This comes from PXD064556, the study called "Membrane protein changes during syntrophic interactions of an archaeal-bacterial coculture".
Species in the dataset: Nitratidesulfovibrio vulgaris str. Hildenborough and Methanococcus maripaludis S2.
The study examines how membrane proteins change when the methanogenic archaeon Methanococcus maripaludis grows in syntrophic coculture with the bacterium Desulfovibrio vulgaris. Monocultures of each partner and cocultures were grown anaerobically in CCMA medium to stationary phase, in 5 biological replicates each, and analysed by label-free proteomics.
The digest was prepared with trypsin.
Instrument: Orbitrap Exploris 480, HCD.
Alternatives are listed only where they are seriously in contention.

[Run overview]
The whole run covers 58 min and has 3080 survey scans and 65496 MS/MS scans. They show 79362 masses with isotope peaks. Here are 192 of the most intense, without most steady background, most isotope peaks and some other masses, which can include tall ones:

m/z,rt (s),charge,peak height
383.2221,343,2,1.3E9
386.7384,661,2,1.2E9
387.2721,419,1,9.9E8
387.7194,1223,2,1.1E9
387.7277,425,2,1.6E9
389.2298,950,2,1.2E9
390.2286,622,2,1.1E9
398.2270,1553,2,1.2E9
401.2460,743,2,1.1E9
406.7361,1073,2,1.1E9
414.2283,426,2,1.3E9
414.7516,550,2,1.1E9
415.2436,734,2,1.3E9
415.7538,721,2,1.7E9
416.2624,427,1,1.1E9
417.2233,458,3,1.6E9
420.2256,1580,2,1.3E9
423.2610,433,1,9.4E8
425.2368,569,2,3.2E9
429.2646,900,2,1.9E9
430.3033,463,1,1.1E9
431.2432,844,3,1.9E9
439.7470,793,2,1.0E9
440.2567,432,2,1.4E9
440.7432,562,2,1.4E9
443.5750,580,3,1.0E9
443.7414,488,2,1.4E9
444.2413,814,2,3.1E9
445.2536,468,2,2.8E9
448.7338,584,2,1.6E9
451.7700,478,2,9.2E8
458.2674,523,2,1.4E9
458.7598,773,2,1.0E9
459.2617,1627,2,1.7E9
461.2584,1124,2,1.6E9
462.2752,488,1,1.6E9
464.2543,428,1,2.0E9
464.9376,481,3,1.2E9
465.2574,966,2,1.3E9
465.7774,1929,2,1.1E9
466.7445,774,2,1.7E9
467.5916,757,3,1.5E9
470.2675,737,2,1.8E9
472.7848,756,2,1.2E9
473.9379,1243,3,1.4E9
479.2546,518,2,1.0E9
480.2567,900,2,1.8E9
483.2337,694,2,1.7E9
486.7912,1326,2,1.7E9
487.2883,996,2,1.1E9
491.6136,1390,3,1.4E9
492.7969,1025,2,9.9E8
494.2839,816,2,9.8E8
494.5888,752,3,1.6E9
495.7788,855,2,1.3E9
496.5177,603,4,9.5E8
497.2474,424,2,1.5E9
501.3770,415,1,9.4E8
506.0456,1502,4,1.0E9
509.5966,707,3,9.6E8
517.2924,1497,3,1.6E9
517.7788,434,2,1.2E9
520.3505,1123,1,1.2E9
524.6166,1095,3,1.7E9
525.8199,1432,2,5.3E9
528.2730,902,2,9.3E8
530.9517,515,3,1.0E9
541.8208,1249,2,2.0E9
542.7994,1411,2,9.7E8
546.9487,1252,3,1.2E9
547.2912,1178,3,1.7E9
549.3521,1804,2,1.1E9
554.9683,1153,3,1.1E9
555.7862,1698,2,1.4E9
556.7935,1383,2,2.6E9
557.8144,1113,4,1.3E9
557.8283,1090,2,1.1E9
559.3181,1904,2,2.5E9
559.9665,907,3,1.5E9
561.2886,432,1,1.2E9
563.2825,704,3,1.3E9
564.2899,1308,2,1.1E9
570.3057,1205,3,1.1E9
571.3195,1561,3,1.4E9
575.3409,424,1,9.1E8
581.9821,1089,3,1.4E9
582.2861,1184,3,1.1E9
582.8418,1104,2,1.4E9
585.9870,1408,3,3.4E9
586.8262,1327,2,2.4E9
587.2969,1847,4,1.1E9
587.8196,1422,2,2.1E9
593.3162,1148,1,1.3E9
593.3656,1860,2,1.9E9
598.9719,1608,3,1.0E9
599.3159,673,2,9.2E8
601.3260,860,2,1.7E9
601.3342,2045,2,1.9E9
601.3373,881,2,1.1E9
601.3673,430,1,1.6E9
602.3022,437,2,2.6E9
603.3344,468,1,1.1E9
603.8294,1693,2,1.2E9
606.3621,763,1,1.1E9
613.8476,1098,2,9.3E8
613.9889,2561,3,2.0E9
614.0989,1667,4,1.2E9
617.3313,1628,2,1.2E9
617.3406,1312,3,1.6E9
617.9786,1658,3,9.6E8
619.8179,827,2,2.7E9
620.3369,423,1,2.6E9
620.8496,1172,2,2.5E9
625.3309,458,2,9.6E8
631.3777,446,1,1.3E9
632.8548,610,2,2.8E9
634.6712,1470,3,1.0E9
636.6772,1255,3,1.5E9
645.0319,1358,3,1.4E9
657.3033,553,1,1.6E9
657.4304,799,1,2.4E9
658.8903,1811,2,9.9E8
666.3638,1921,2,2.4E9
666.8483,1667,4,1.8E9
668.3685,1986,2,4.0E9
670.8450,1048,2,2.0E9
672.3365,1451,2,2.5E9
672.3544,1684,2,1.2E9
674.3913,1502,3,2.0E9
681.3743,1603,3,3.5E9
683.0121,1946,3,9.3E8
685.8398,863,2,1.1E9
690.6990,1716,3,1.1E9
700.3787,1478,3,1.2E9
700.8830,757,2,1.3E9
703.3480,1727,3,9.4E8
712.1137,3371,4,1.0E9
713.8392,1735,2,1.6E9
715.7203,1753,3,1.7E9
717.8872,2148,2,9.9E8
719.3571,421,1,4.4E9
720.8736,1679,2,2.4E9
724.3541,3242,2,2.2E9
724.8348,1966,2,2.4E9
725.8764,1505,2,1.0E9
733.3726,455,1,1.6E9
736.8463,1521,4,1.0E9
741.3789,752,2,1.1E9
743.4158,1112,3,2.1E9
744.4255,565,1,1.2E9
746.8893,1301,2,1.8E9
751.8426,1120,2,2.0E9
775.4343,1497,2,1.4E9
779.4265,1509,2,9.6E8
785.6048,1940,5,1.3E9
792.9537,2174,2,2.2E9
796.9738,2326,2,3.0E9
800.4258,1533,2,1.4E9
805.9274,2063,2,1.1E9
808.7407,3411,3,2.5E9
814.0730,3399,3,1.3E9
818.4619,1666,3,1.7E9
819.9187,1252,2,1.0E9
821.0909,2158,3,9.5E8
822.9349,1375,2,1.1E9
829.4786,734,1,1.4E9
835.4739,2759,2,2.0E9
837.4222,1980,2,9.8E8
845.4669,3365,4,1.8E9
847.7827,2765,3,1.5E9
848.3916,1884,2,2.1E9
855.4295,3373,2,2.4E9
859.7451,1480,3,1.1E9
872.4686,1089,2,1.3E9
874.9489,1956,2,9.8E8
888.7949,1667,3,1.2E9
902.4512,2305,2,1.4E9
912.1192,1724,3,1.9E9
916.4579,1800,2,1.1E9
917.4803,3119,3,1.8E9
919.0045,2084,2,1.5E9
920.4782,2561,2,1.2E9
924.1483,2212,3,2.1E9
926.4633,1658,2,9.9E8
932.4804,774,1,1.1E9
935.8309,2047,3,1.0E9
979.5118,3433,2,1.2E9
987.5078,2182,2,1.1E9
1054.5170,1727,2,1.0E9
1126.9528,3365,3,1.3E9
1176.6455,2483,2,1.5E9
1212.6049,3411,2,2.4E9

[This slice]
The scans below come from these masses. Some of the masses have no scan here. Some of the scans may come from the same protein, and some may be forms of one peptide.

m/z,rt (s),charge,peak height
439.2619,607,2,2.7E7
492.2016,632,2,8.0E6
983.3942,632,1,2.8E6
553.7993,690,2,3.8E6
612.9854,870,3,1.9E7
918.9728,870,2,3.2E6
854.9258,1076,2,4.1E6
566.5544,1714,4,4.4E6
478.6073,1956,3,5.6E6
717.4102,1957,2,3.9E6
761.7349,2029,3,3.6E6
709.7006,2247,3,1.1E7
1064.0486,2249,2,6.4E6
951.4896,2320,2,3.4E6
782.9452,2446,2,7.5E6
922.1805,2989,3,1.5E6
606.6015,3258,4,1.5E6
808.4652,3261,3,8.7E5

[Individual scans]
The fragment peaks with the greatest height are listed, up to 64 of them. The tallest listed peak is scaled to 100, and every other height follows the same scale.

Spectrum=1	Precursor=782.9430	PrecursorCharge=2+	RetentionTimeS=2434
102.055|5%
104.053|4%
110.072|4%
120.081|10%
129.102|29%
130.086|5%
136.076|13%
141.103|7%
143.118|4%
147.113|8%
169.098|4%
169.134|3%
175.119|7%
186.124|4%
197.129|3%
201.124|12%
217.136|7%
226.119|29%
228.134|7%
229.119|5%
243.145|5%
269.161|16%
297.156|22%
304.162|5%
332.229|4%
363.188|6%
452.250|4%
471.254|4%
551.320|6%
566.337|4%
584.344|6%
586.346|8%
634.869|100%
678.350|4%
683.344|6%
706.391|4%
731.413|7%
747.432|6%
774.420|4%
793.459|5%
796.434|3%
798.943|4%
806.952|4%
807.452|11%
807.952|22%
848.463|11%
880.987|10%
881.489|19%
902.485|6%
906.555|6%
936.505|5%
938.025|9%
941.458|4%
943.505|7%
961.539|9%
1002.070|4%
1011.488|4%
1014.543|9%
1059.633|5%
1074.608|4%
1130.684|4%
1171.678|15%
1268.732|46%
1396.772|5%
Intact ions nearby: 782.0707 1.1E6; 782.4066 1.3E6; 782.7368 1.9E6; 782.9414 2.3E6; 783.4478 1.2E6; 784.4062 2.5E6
Interpreted peaks:
147.113,y1 +K
363.188,y3 +SE
678.350,y6 +MAI
848.463,y8 +GI
961.539,y9 +L
1171.678,y11 +PI
586.346,y11 2+
1268.732,y12 +P
634.869,y12 2+
747.432,y15 2+ +PGA
169.098,b2 +AP
226.119,b3 +G
297.156,b4 +A
129.102,y1-H2O
130.086,y1-NH3
141.103,a2
269.161,a4
201.124,int. IS
102.055,Imm-E
104.053,Imm-M
Likeliest peptide: APGAPPILGIMAISEK (99%)

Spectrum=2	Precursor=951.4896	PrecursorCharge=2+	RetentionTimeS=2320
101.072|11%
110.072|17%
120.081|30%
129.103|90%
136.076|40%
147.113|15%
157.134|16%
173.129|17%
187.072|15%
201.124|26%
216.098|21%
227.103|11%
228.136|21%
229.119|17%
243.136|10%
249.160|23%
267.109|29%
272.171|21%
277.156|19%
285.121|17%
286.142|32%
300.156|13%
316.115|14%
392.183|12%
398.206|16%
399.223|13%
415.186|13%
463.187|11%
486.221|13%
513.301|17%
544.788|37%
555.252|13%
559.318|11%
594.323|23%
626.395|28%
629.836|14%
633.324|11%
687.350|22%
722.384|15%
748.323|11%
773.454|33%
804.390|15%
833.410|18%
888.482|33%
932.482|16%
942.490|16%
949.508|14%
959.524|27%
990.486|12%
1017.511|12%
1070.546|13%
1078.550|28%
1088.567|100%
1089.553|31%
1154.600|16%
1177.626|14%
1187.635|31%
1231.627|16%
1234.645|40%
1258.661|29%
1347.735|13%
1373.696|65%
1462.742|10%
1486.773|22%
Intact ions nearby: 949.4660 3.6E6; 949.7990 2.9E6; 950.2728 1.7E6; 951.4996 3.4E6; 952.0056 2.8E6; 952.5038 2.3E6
Interpreted peaks:
272.171,y2 +PR
559.318,y5 +STV
722.384,y6 +Y
949.508,y8 +NI
1078.550,y9 +E
1177.626,y10 +V
1234.645,y11 +G
1347.735,y12 +L
1462.742,y13 +D
277.156,b2 +YL
555.252,b4 +YD
932.482,y8-NH3
249.160,a2
942.490,precursor-H2O 2+
286.142,int. DLG
392.183,int. LYD
399.223,int. LGVE
136.076,Imm-Y
Likeliest peptide: YLYDLGVENIYSTVPR (99%)

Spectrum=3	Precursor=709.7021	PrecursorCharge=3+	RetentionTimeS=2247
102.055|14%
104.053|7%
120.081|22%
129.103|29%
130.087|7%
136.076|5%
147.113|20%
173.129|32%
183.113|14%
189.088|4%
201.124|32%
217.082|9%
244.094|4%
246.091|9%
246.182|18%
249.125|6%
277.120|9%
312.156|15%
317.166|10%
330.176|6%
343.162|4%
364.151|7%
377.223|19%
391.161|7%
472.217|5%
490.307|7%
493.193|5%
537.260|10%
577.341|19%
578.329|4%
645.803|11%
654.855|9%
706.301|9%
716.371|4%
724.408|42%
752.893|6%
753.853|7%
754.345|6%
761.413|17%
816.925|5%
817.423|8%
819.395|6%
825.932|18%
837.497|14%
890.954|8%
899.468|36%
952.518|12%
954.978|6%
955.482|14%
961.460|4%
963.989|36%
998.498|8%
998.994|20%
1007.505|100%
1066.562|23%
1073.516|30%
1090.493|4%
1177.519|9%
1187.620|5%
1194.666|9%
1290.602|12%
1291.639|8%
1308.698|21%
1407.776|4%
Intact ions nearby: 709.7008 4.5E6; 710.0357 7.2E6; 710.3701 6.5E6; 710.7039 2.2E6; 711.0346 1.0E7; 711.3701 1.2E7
Interpreted peaks:
147.113,y1 +K
246.182,y2 +V
377.223,y3 +M
490.307,y4 +L
577.341,y5 +S
724.408,y6 +F
837.497,y7 +I
952.518,y8 +D
1066.562,y9 +N
1194.666,y10 +K
1308.698,y11 +N
654.855,y11 2+
1407.776,y12 +V
761.413,y13 2+ +N
825.932,y14 2+ +E
899.468,y15 2+ +F
963.989,y16 2+ +E
1007.505,y17 2+ +S
201.124,b2 +IS
819.395,b7
1290.602,b11
645.803,b11 2+
129.103,y1-H2O
130.087,y1-NH3
752.893,y13-NH3 2+
816.925,y14-H2O 2+
817.423,y14-NH3 2+
890.954,y15-NH3 2+
954.978,y16-H2O 2+
955.482,y16-NH3 2+
998.498,y17-H2O 2+
998.994,y17-NH3 2+
183.113,b2-H2O
312.156,b3-H2O
173.129,a2
189.088,int. SE-CO
217.082,int. SE
244.094,int. EN
249.125,int. EF-CO
277.120,int. EF
343.162,int. ENV
364.151,int. SEF
391.161,int. FEN
472.217,int. NKND
493.193,int. SEFE
102.055,Imm-E
104.053,Imm-M
120.081,Imm-F
Likeliest peptide: ISEFENVNKNDIFSLMVK (99%)

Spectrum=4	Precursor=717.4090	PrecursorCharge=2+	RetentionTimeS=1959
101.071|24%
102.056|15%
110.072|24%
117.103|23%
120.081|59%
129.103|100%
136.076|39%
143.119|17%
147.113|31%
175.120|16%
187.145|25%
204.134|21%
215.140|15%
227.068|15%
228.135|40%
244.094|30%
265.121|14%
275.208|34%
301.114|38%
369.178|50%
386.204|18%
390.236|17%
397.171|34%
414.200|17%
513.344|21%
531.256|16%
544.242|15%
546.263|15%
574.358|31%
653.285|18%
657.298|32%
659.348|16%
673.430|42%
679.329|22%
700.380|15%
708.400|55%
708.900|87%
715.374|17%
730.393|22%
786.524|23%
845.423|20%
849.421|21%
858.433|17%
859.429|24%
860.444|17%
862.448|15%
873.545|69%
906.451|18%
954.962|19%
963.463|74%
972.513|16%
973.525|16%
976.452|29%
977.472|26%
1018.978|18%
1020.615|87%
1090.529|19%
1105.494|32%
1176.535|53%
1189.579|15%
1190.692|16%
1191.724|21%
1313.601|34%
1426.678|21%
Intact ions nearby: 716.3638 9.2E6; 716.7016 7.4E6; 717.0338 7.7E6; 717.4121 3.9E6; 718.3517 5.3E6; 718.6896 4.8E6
Interpreted peaks:
147.113,y1 +K
275.208,y2 +K
390.236,y3 +D
574.358,y5 +AL
673.430,y6 +V
786.524,y7 +I
873.545,y8 +S
1020.615,y9 +F
244.094,b2 +QD
301.114,b3 +G
414.200,b4 +I
860.444,b8
129.103,y1-H2O
227.068,b2-NH3
397.171,b4-NH3
544.242,b5-NH3
101.071,a1
386.204,a4
708.400,precursor-H2O 2+
708.900,precursor-NH3 2+
120.081,Imm-F
Likeliest peptide: QDGIFSIVALDKK (99%)
Probable second peptide in the scan: VQNNSAILHAEMDALENAGR (3+), giving y1 175.120, b2 228.135, y5 546.263, y6 659.348, y9 976.452, y10 1105.494, y11 1176.535, y12 1313.601, y13 1426.678

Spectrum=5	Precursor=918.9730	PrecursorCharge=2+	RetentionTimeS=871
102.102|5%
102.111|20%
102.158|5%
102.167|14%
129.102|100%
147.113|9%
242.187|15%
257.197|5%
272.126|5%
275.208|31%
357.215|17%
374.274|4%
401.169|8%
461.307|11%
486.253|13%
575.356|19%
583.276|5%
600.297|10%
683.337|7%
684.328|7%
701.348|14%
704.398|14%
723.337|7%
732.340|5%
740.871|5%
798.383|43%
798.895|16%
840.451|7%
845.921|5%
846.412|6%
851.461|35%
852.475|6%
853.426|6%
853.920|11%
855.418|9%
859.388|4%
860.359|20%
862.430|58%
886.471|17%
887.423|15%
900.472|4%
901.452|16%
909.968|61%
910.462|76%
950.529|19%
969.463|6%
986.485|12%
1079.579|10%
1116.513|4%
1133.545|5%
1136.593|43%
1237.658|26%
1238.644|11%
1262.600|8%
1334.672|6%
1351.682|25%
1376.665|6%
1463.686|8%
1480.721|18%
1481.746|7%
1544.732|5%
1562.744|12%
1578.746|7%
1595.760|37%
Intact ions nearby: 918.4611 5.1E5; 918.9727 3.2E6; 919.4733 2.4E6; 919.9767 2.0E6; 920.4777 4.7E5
Interpreted peaks:
147.113,y1 +K
275.208,y2 +K
374.274,y3 +V
461.307,y4 +S
575.356,y5 +N
704.398,y6 +E
851.461,y7 +F
950.529,y8 +V
1079.579,y9 +E
1136.593,y10 +G
1237.658,y11 +T
1351.682,y12 +N
1480.721,y13 +E
740.871,y13 2+
1595.760,y14 +D
798.383,y14 2+
862.430,y15 2+ +K
242.187,b2 +IK
357.215,b3 +D
486.253,b4 +E
600.297,b5 +N
701.348,b6 +T
887.423,b8 +GE
986.485,b9 +V
1133.545,b10 +F
1262.600,b11 +E
1463.686,b13 +NS
732.340,b13 2+
1562.744,b14 +V
845.921,b15 2+ +K
129.102,y1-H2O
257.197,y2-H2O
1334.672,y12-NH3
1578.746,y14-NH3
853.426,y15-H2O 2+
853.920,y15-NH3 2+
583.276,b5-NH3
683.337,b6-H2O
684.328,b6-NH3
969.463,b9-NH3
1116.513,b10-NH3
723.337,b13-H2O 2+
1544.732,b14-H2O
909.968,precursor-H2O 2+
910.462,precursor-NH3 2+
Likeliest peptide: IKDENTGEVFENSVKK (99%)

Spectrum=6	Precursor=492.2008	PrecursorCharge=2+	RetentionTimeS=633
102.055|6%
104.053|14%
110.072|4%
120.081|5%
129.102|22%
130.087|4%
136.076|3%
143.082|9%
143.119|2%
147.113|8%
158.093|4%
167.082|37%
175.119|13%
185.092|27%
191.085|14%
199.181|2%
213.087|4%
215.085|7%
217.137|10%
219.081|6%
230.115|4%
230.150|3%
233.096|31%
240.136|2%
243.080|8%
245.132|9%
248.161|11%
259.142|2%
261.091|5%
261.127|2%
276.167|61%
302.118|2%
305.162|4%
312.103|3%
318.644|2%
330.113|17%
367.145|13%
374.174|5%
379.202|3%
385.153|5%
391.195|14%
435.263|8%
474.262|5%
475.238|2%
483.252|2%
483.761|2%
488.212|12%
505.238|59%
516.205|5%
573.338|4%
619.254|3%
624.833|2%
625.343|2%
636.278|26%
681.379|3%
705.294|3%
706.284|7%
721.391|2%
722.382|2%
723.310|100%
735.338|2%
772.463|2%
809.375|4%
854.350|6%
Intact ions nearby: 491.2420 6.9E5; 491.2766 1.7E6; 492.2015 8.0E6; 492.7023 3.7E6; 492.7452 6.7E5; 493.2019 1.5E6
Interpreted peaks:
175.119,y1 +R
276.167,y2 +T
391.195,y3 +D
505.238,y4 +N
636.278,y5 +M
318.644,y5 2+
723.310,y6 +S
854.350,y7 +M
261.091,b2 +EM
158.093,y1-NH3
259.142,y2-NH3
488.212,y4-NH3
619.254,y5-NH3
705.294,y6-H2O
706.284,y6-NH3
243.080,b2-H2O
330.113,b3-H2O
102.055,a1
233.096,a2
191.085,int. MS-CO
219.081,int. MS
104.053,Imm-M
Likeliest peptide: EMSMNDTR (99%)

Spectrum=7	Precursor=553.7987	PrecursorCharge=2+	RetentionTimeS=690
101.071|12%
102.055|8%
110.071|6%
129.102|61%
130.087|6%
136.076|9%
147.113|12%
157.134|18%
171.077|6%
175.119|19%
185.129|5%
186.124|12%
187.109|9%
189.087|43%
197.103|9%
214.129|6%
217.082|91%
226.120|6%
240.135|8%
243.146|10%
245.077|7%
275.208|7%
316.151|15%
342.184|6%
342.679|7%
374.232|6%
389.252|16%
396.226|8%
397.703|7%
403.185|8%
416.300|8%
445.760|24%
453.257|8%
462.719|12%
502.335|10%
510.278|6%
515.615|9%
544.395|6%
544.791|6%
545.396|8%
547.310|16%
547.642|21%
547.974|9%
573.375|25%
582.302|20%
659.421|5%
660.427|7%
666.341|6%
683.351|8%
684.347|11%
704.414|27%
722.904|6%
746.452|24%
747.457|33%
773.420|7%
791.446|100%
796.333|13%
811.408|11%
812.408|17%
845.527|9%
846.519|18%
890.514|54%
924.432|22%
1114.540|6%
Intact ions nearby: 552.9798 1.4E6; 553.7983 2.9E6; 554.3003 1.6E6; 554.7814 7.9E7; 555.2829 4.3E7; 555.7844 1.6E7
Interpreted peaks:
147.113,y1 +K
275.208,y2 +K
389.252,y3 +N
502.335,y4 +I
573.375,y5 +A
704.414,y6 +M
791.446,y7 +S
396.226,y7 2+
890.514,y8 +V
445.760,y8 2+
510.278,y9 2+ +E
217.082,b2 +SE
316.151,b3 +V
403.185,b4 +S
129.102,y1-H2O
130.087,y1-NH3
189.087,a2
544.791,precursor-H2O 2+
157.134,int. AI-CO
185.129,int. AI
187.109,int. VS
243.146,int. NK
102.055,Imm-E
Likeliest peptide: SEVSMAINKK (99%)

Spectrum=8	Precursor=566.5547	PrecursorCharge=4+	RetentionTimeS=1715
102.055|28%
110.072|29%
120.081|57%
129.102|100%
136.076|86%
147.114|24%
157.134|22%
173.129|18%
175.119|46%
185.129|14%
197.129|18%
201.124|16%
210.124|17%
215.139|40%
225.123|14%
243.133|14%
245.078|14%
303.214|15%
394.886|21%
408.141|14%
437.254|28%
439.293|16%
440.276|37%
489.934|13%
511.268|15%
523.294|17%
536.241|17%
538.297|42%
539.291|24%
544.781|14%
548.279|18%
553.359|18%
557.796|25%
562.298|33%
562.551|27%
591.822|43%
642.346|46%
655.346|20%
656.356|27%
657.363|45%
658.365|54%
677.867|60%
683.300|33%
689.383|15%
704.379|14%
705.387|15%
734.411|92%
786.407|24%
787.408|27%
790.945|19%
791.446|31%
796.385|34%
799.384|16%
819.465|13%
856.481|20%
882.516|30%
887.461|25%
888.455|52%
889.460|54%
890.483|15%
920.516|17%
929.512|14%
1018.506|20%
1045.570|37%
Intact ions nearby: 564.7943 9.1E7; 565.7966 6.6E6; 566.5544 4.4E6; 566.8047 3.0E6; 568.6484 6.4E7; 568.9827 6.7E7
Interpreted peaks:
175.119,y1 +R
303.214,y2 +K
440.276,y3 +H
553.359,y4 +L
882.516,y7 +SEL
1045.570,y8 +Y
523.294,y8 2+
591.822,y9 2+ +H
394.886,y9 3+
642.346,y10 2+ +T
677.867,y11 2+ +A
734.411,y12 2+ +L
489.934,y12 3+
790.945,y13 2+ +I
536.241,b4
683.300,b5 +F
796.385,b6 +I
799.384,b13 2+
562.298,precursor-NH3 4+
157.134,int. LA-CO
185.129,int. LA
215.139,int. EL-CO
225.123,int. EL-H2O
243.133,int. EL
245.078,int. DE
408.141,int. YDE
102.055,Imm-E
110.072,Imm-H
120.081,Imm-F
136.076,Imm-Y
562.551,precursor-NH3 4+ isotope
791.446,y13 2+ isotope
Likeliest peptide: KYDEFILATHYSELLHKR (99%)

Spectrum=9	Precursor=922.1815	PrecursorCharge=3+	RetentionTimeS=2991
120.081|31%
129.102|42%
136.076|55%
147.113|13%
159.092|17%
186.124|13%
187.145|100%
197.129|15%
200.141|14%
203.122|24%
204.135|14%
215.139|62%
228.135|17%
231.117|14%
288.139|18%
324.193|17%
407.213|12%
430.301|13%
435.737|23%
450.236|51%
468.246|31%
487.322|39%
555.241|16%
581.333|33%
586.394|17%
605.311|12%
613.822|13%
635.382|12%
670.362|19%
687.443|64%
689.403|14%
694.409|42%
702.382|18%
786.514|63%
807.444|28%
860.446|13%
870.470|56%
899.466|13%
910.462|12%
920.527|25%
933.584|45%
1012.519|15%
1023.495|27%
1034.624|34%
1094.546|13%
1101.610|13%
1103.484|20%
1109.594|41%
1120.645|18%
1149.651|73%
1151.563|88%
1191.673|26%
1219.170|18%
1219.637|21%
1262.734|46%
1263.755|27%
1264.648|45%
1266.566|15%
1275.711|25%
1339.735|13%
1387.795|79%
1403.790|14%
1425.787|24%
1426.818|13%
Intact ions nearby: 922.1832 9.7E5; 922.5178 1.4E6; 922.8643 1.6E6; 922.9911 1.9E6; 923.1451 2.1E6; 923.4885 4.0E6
Interpreted peaks:
147.113,y1 +K
187.145,y3 2+ +IL
430.301,y4 +G
487.322,y5 +G
586.394,y6 +V
687.443,y7 +T
786.514,y8 +V
933.584,y9 +F
1034.624,y10 +T
1149.651,y11 +D
1262.734,y12 +I
1425.787,y13 +Y
1219.170,y22 2+
1275.711,y23 2+ +L
215.139,b2 +TI
613.822,b11 2+
1339.735,b12 +L
670.362,b12 2+
129.102,y1-H2O
197.129,b2-H2O
910.462,b8-NH3
605.311,b11-NH3 2+
186.124,int. GK
200.141,int. LN-CO
228.135,int. LN
120.081,Imm-F
136.076,Imm-Y
Likeliest peptide: TILNNEEIGKNLYIDTFVTVGGILK (99%)
Probable second peptide in the scan: M[Oxidation]VGFNPDNIDFIPVASLLGDNVFKK (3+), giving y8 920.527, y10 1120.645, y11 1191.673, y13 1387.795

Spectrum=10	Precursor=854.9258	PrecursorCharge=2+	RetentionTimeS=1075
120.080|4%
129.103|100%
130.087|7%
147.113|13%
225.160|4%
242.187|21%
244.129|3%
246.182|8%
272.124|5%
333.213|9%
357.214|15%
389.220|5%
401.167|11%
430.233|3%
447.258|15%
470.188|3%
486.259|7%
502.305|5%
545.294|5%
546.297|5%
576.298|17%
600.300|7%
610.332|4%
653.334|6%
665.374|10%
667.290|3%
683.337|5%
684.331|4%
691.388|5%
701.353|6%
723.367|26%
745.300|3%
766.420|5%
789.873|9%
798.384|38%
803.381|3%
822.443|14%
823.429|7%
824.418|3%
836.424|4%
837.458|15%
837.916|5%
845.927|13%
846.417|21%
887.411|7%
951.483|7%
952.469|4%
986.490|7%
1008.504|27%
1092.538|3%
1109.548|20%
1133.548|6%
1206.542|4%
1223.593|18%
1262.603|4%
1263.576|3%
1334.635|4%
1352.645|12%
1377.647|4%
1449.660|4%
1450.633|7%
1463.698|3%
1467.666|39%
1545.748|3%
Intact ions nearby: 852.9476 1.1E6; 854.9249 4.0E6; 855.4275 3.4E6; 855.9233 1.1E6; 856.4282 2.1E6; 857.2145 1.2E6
Against scan 5, this peptide measures about 128.09 Da lighter. Shared peaks include that scan's b4, b5, b6, b8, b9, b10, b11 and y1. Shifted by that mass: scan 5's y3 to 246.182 (y2 here), y4 to 333.213 (y3 here), y5 to 447.258 (y4 here), y6 to 576.298 (y5 here), y7 to 723.367 (y6 here).
Interpreted peaks:
147.113,y1 +K
246.182,y2 +V
333.213,y3 +S
447.258,y4 +N
576.298,y5 +E
723.367,y6 +F
822.443,y7 +V
951.483,y8 +E
1008.504,y9 +G
1109.548,y10 +T
1223.593,y11 +N
1352.645,y12 +E
1467.666,y13 +D
798.384,y14 2+ +K
242.187,b2 +IK
357.214,b3 +D
486.259,b4 +E
600.300,b5 +N
701.353,b6 +T
887.411,b8 +GE
986.490,b9 +V
1133.548,b10 +F
1262.603,b11 +E
129.103,y1-H2O
130.087,y1-NH3
430.233,y4-NH3
1092.538,y10-NH3
1334.635,y12-H2O
1449.660,y13-H2O
1450.633,y13-NH3
789.873,y14-NH3 2+
225.160,b2-NH3
683.337,b6-H2O
684.331,b6-NH3
845.927,precursor-H2O 2+
846.417,precursor-NH3 2+
244.129,int. KD
120.080,Imm-F
Likeliest peptide: IKDENTGEVFENSVK (99%)

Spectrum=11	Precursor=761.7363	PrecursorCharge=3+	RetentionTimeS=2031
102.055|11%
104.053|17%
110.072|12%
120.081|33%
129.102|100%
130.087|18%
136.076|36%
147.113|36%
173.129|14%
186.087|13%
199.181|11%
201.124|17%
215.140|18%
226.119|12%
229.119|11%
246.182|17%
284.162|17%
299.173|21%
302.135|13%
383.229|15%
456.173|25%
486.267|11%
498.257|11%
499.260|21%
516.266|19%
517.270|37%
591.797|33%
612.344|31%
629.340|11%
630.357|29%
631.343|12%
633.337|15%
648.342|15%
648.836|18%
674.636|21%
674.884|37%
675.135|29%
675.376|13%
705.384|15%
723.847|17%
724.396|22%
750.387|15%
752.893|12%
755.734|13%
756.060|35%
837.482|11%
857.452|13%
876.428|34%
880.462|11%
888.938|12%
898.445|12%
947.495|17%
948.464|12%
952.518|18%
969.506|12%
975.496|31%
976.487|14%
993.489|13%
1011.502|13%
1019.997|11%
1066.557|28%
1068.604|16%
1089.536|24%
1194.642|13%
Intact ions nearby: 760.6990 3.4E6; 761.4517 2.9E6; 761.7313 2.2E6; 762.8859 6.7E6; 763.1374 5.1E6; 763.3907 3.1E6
Against scan 3, this peptide measures about 156.10 Da heavier. Recurring here: that scan's y1, y2, y6, y7, y8, y9 and y10. Shifted by that mass, divided by the ion's charge: scan 3's b7 to 975.496 (b8 here), b11 2+ to 723.847 (b12 2+ here).
Interpreted peaks:
147.113,y1 +K
246.182,y2 +V
724.396,y6
837.482,y7 +I
952.518,y8 +D
1066.557,y9 +N
1194.642,y10 +K
486.267,b4
633.337,b5 +F
876.428,b7 +EN
975.496,b8 +V
1089.536,b9 +N
723.847,b12 2+ +KND
129.102,y1-H2O
130.087,y1-NH3
752.893,y13-NH3 2+
888.938,b15-NH3 2+
947.495,a8
755.734,precursor-H2O 3+
756.060,precursor-NH3 3+
102.055,Imm-E
104.053,Imm-M
120.081,Imm-F
Likeliest peptide: RISEFENVNKNDIFSLMVK (99%)

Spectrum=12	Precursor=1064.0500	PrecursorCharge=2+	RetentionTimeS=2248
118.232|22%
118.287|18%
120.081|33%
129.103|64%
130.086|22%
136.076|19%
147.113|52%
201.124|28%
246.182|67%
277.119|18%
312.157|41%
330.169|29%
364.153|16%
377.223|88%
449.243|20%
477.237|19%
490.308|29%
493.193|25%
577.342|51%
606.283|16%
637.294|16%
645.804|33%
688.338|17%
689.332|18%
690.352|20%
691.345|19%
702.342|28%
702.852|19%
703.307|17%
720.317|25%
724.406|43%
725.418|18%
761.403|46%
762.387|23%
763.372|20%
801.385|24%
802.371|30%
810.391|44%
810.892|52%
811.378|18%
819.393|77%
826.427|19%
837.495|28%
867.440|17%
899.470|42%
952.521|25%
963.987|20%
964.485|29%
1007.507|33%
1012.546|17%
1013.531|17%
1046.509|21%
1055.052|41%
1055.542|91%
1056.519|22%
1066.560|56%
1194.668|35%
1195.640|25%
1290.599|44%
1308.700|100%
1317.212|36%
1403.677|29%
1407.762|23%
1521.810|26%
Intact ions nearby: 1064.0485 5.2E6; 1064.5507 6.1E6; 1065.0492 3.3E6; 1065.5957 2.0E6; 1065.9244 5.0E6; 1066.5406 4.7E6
The same neutral mass as scan 3, in a different charge state and at about the same time. The peaks in common include scan 3's y9, y10, y11, y12, y13 2+, y15 2+, y16 2+ and y17 2+.
Interpreted peaks:
147.113,y1 +K
246.182,y2 +V
377.223,y3 +M
490.308,y4 +L
577.342,y5 +S
724.406,y6 +F
837.495,y7 +I
952.521,y8 +D
1066.560,y9 +N
1194.668,y10 +K
1308.700,y11 +N
1407.762,y12 +V
1521.810,y13 +N
761.403,y13 2+
899.470,y15 2+ +FE
963.987,y16 2+ +E
1007.507,y17 2+ +S
201.124,b2 +IS
330.169,b3 +E
477.237,b4 +F
606.283,b5 +E
720.317,b6 +N
819.393,b7 +V
1290.599,b11
645.804,b11 2+
1403.677,b12 +I
702.342,b12 2+
129.103,y1-H2O
130.086,y1-NH3
312.157,b3-H2O
703.307,b6-NH3
801.385,b7-H2O
802.371,b7-NH3
637.294,b11-NH3 2+
810.391,b14-H2O 2+
810.892,b14-NH3 2+
449.243,a4
1055.052,precursor-H2O 2+
1055.542,precursor-NH3 2+
277.119,int. EF
364.153,int. SEF
493.193,int. SEFE
120.081,Imm-F
964.485,y16 2+ isotope
Likeliest peptide: ISEFENVNKNDIFSLMVK (99%)

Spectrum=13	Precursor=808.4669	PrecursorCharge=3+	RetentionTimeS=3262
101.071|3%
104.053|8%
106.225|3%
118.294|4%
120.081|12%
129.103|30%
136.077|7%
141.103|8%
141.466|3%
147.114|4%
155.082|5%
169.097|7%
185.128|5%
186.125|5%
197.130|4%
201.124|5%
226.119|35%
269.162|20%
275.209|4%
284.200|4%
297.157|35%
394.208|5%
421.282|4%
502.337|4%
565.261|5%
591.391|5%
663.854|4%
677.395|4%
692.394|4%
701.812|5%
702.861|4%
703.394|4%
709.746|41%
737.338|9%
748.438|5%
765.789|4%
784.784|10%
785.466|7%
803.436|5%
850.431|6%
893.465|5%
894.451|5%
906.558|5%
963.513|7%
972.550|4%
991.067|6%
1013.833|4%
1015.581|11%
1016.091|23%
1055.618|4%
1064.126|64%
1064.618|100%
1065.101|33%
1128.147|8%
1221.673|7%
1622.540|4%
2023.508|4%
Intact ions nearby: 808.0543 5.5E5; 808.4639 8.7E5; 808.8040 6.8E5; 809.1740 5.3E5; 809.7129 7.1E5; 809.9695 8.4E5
Compared with scan 1, this peptide measures about 858.51 Da heavier. Shared peaks include scan 1's b2, b3, b4 and y1. Shifted by that mass, divided by the ion's charge: scan 1's y3 to 1221.673 (y10 here), y11 2+ to 1015.581 (y18 2+ here), y12 2+ to 1064.126 (y19 2+ here).
Interpreted peaks:
147.114,y1 +K
275.209,y2 +K
502.337,y4 +NL
1221.673,y10
703.394,y12 2+ +AI
1015.581,y18 2+
1064.126,y19 2+ +P
1128.147,y21 2+ +GA
784.784,y22 3+ +P
169.097,b2 +AP
226.119,b3 +G
297.157,b4 +A
394.208,b5 +P
129.103,y1-H2O
1055.618,y19-NH3 2+
141.103,a2
269.162,a4
421.282,int. PPIL
591.391,int. PPILGI
104.053,Imm-M
120.081,Imm-F
1016.091,y18 2+ isotope
Likeliest peptide: APGAPPILGIMAISEKFVENLKK (90%)

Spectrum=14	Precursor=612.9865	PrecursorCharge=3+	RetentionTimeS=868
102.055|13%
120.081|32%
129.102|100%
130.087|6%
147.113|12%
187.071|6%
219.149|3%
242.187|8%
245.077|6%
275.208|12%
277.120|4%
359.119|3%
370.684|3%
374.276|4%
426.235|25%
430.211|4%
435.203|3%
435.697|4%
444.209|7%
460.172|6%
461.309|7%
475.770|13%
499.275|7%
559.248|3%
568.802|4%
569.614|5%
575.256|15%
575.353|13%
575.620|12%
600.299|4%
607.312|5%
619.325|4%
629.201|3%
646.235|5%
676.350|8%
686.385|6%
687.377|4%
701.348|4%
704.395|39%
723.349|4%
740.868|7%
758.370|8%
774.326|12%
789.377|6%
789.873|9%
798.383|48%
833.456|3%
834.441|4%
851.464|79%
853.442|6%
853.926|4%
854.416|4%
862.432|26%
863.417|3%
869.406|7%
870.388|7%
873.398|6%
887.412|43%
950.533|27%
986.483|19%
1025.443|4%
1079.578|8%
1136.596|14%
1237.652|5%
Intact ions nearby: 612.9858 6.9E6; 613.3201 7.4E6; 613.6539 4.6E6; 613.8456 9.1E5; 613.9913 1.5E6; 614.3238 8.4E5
Same neutral mass as scan 5, at another charge and at about the same time. Shared peaks include that scan's y7, y8, y9, y10, y11, y13 2+, y14 2+ and y15 2+.
Interpreted peaks:
147.113,y1 +K
275.208,y2 +K
374.276,y3 +V
461.309,y4 +S
575.353,y5 +N
704.395,y6 +E
851.464,y7 +F
426.235,y7 2+
950.533,y8 +V
475.770,y8 2+
1079.578,y9 +E
1136.596,y10 +G
568.802,y10 2+
1237.652,y11 +T
619.325,y11 2+
676.350,y12 2+ +N
740.868,y13 2+ +E
798.383,y14 2+ +D
862.432,y15 2+ +K
242.187,b2 +IK
600.299,b5 +DEN
701.348,b6 +T
758.370,b7 +G
887.412,b8 +E
444.209,b8 2+
986.483,b9 +V
129.102,y1-H2O
130.087,y1-NH3
686.385,y6-H2O
833.456,y7-H2O
834.441,y7-NH3
789.377,y14-H2O 2+
789.873,y14-NH3 2+
370.684,b7-H2O 2+
869.406,b8-H2O
870.388,b8-NH3
435.203,b8-H2O 2+
435.697,b8-NH3 2+
607.312,precursor-NH3 3+
187.071,int. GE
245.077,int. DE
277.120,int. FE
359.119,int. DEN
102.055,Imm-E
120.081,Imm-F
Likeliest peptide: IKDENTGEVFENSVKK (99%)

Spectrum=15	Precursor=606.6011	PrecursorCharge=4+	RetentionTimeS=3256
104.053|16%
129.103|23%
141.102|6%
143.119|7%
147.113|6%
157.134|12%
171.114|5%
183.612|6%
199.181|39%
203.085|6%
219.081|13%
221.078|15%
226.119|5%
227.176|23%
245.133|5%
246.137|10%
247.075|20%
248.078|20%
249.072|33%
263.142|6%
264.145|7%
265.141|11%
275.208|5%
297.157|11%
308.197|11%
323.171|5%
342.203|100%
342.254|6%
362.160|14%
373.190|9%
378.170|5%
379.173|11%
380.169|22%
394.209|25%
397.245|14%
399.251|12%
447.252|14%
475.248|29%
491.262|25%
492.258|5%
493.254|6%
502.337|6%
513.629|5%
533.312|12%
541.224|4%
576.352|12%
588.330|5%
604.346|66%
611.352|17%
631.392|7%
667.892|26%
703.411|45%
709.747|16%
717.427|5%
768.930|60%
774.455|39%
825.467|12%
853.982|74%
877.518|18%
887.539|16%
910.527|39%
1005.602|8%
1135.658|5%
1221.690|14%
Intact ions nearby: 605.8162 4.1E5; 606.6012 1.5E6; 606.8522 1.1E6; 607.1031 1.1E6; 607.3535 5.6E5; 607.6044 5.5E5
Same neutral mass as scan 13, at another charge and at about the same time. Recurring here: that scan's b3, b4, b5, y1, y2, y4 and y10.
Interpreted peaks:
147.113,y1 +K
275.208,y2 +K
502.337,y4 +NL
877.518,y7 +FVE
1005.602,y8 +K
1221.690,y10 +SE
611.352,y10 2+
667.892,y11 2+ +I
703.411,y12 2+ +A
768.930,y13 2+ +M
825.467,y14 2+ +I
853.982,y15 2+ +G
910.527,y16 2+ +L
709.747,y19 3+ +PPI
226.119,b3 +APG
297.157,b4 +A
394.209,b5 +P
491.262,b6 +P
604.346,b7 +I
717.427,b8 +L
774.455,b9 +G
887.539,b10 +I
129.103,y1-H2O
141.102,a2
576.352,a7
143.119,int. LG-CO
171.114,int. LG
199.181,int. IL-CO
203.085,int. MA
227.176,int. IL
245.133,int. IM
308.197,int. PPI
323.171,int. PGAP
373.190,int. GIMA
533.312,int. PGAPPI
104.053,Imm-M
Likeliest peptide: APGAPPILGIMAISEKFVENLKK (95%)

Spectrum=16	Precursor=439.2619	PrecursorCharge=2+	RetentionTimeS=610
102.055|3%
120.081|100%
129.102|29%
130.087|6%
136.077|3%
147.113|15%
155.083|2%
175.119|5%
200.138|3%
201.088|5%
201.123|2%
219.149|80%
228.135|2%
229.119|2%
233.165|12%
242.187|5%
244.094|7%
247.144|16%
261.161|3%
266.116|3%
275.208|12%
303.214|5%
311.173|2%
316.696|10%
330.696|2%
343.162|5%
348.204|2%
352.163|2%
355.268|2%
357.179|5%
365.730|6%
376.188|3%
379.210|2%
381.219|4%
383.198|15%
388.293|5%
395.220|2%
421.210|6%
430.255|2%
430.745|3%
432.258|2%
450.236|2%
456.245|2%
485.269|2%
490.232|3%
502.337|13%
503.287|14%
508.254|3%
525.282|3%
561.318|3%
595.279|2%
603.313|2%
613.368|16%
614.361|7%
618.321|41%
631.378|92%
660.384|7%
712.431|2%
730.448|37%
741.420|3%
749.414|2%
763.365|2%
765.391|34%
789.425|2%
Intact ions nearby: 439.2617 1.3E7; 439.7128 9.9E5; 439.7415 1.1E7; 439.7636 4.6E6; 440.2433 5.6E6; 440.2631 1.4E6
Relative to scan 15, the neutral mass is about 1545.87 Da lighter. Shared peaks include that scan's y1, y2 and y4.
Interpreted peaks:
147.113,y1 +K
275.208,y2 +K
388.293,y3 +L
502.337,y4 +N
631.378,y5 +E
730.448,y6 +V
365.730,y6 2+
247.144,b2 +FV
376.188,b3 +E
490.232,b4 +N
603.313,b5 +L
129.102,y1-H2O
130.087,y1-NH3
613.368,y5-H2O
614.361,y5-NH3
712.431,y6-H2O
219.149,a2
430.255,precursor-H2O 2+
430.745,precursor-NH3 2+
200.138,int. NL-CO
201.123,int. VE-CO
228.135,int. NL
229.119,int. VE
242.187,int. LK
244.094,int. EN
343.162,int. VEN
357.179,int. ENL
456.245,int. VENL
102.055,Imm-E
120.081,Imm-F
Likeliest peptide: FVENLKK (99%)

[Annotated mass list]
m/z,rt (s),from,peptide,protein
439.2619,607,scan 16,FVENLKK,Conserved hypothetical archaeal protein (Q6M062)
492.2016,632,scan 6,EMSMNDTR,Conserved hypothetical archaeal protein (Q6M062)
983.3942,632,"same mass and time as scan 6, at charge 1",EMSMNDTR,Conserved hypothetical archaeal protein (Q6M062)
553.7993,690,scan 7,SEVSMAINKK,Conserved hypothetical archaeal protein (Q6M062)
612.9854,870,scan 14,IKDENTGEVFENSVKK,Conserved hypothetical archaeal protein (Q6M062)
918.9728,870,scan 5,IKDENTGEVFENSVKK,Conserved hypothetical archaeal protein (Q6M062)
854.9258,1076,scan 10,IKDENTGEVFENSVK,Conserved hypothetical archaeal protein (Q6M062)
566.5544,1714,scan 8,KYDEFILATHYSELLHKR,Conserved hypothetical archaeal protein (Q6M062)
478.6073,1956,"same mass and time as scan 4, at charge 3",QDGIFSIVALDKK,Conserved hypothetical archaeal protein (Q6M062)
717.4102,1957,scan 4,QDGIFSIVALDKK,Conserved hypothetical archaeal protein (Q6M062)
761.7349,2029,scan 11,RISEFENVNKNDIFSLMVK,Conserved hypothetical archaeal protein (Q6M062)
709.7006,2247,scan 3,ISEFENVNKNDIFSLMVK,Conserved hypothetical archaeal protein (Q6M062)
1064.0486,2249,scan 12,ISEFENVNKNDIFSLMVK,Conserved hypothetical archaeal protein (Q6M062)
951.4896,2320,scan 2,YLYDLGVENIYSTVPR,Conserved hypothetical archaeal protein (Q6M062)
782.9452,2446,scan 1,APGAPPILGIMAISEK,Conserved hypothetical archaeal protein (Q6M062)
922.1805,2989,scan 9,TILNNEEIGKNLYIDTFVTVGGILK,Conserved hypothetical archaeal protein (Q6M062)
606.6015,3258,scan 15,APGAPPILGIMAISEKFVENLKK,Conserved hypothetical archaeal protein (Q6M062)
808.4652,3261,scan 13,APGAPPILGIMAISEKFVENLKK,Conserved hypothetical archaeal protein (Q6M062)

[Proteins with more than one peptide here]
- Scans 1, 2, 3, 4, 5, 6, 7, 8, 9, 10, 11, 12, 13, 14, 15 and 16: 13 peptides of Conserved hypothetical archaeal protein (MMP0409, Q6M062). These scans cover residues 164-176, 203-227, 233-301, 313-328 and 364-386 of its 386 residues.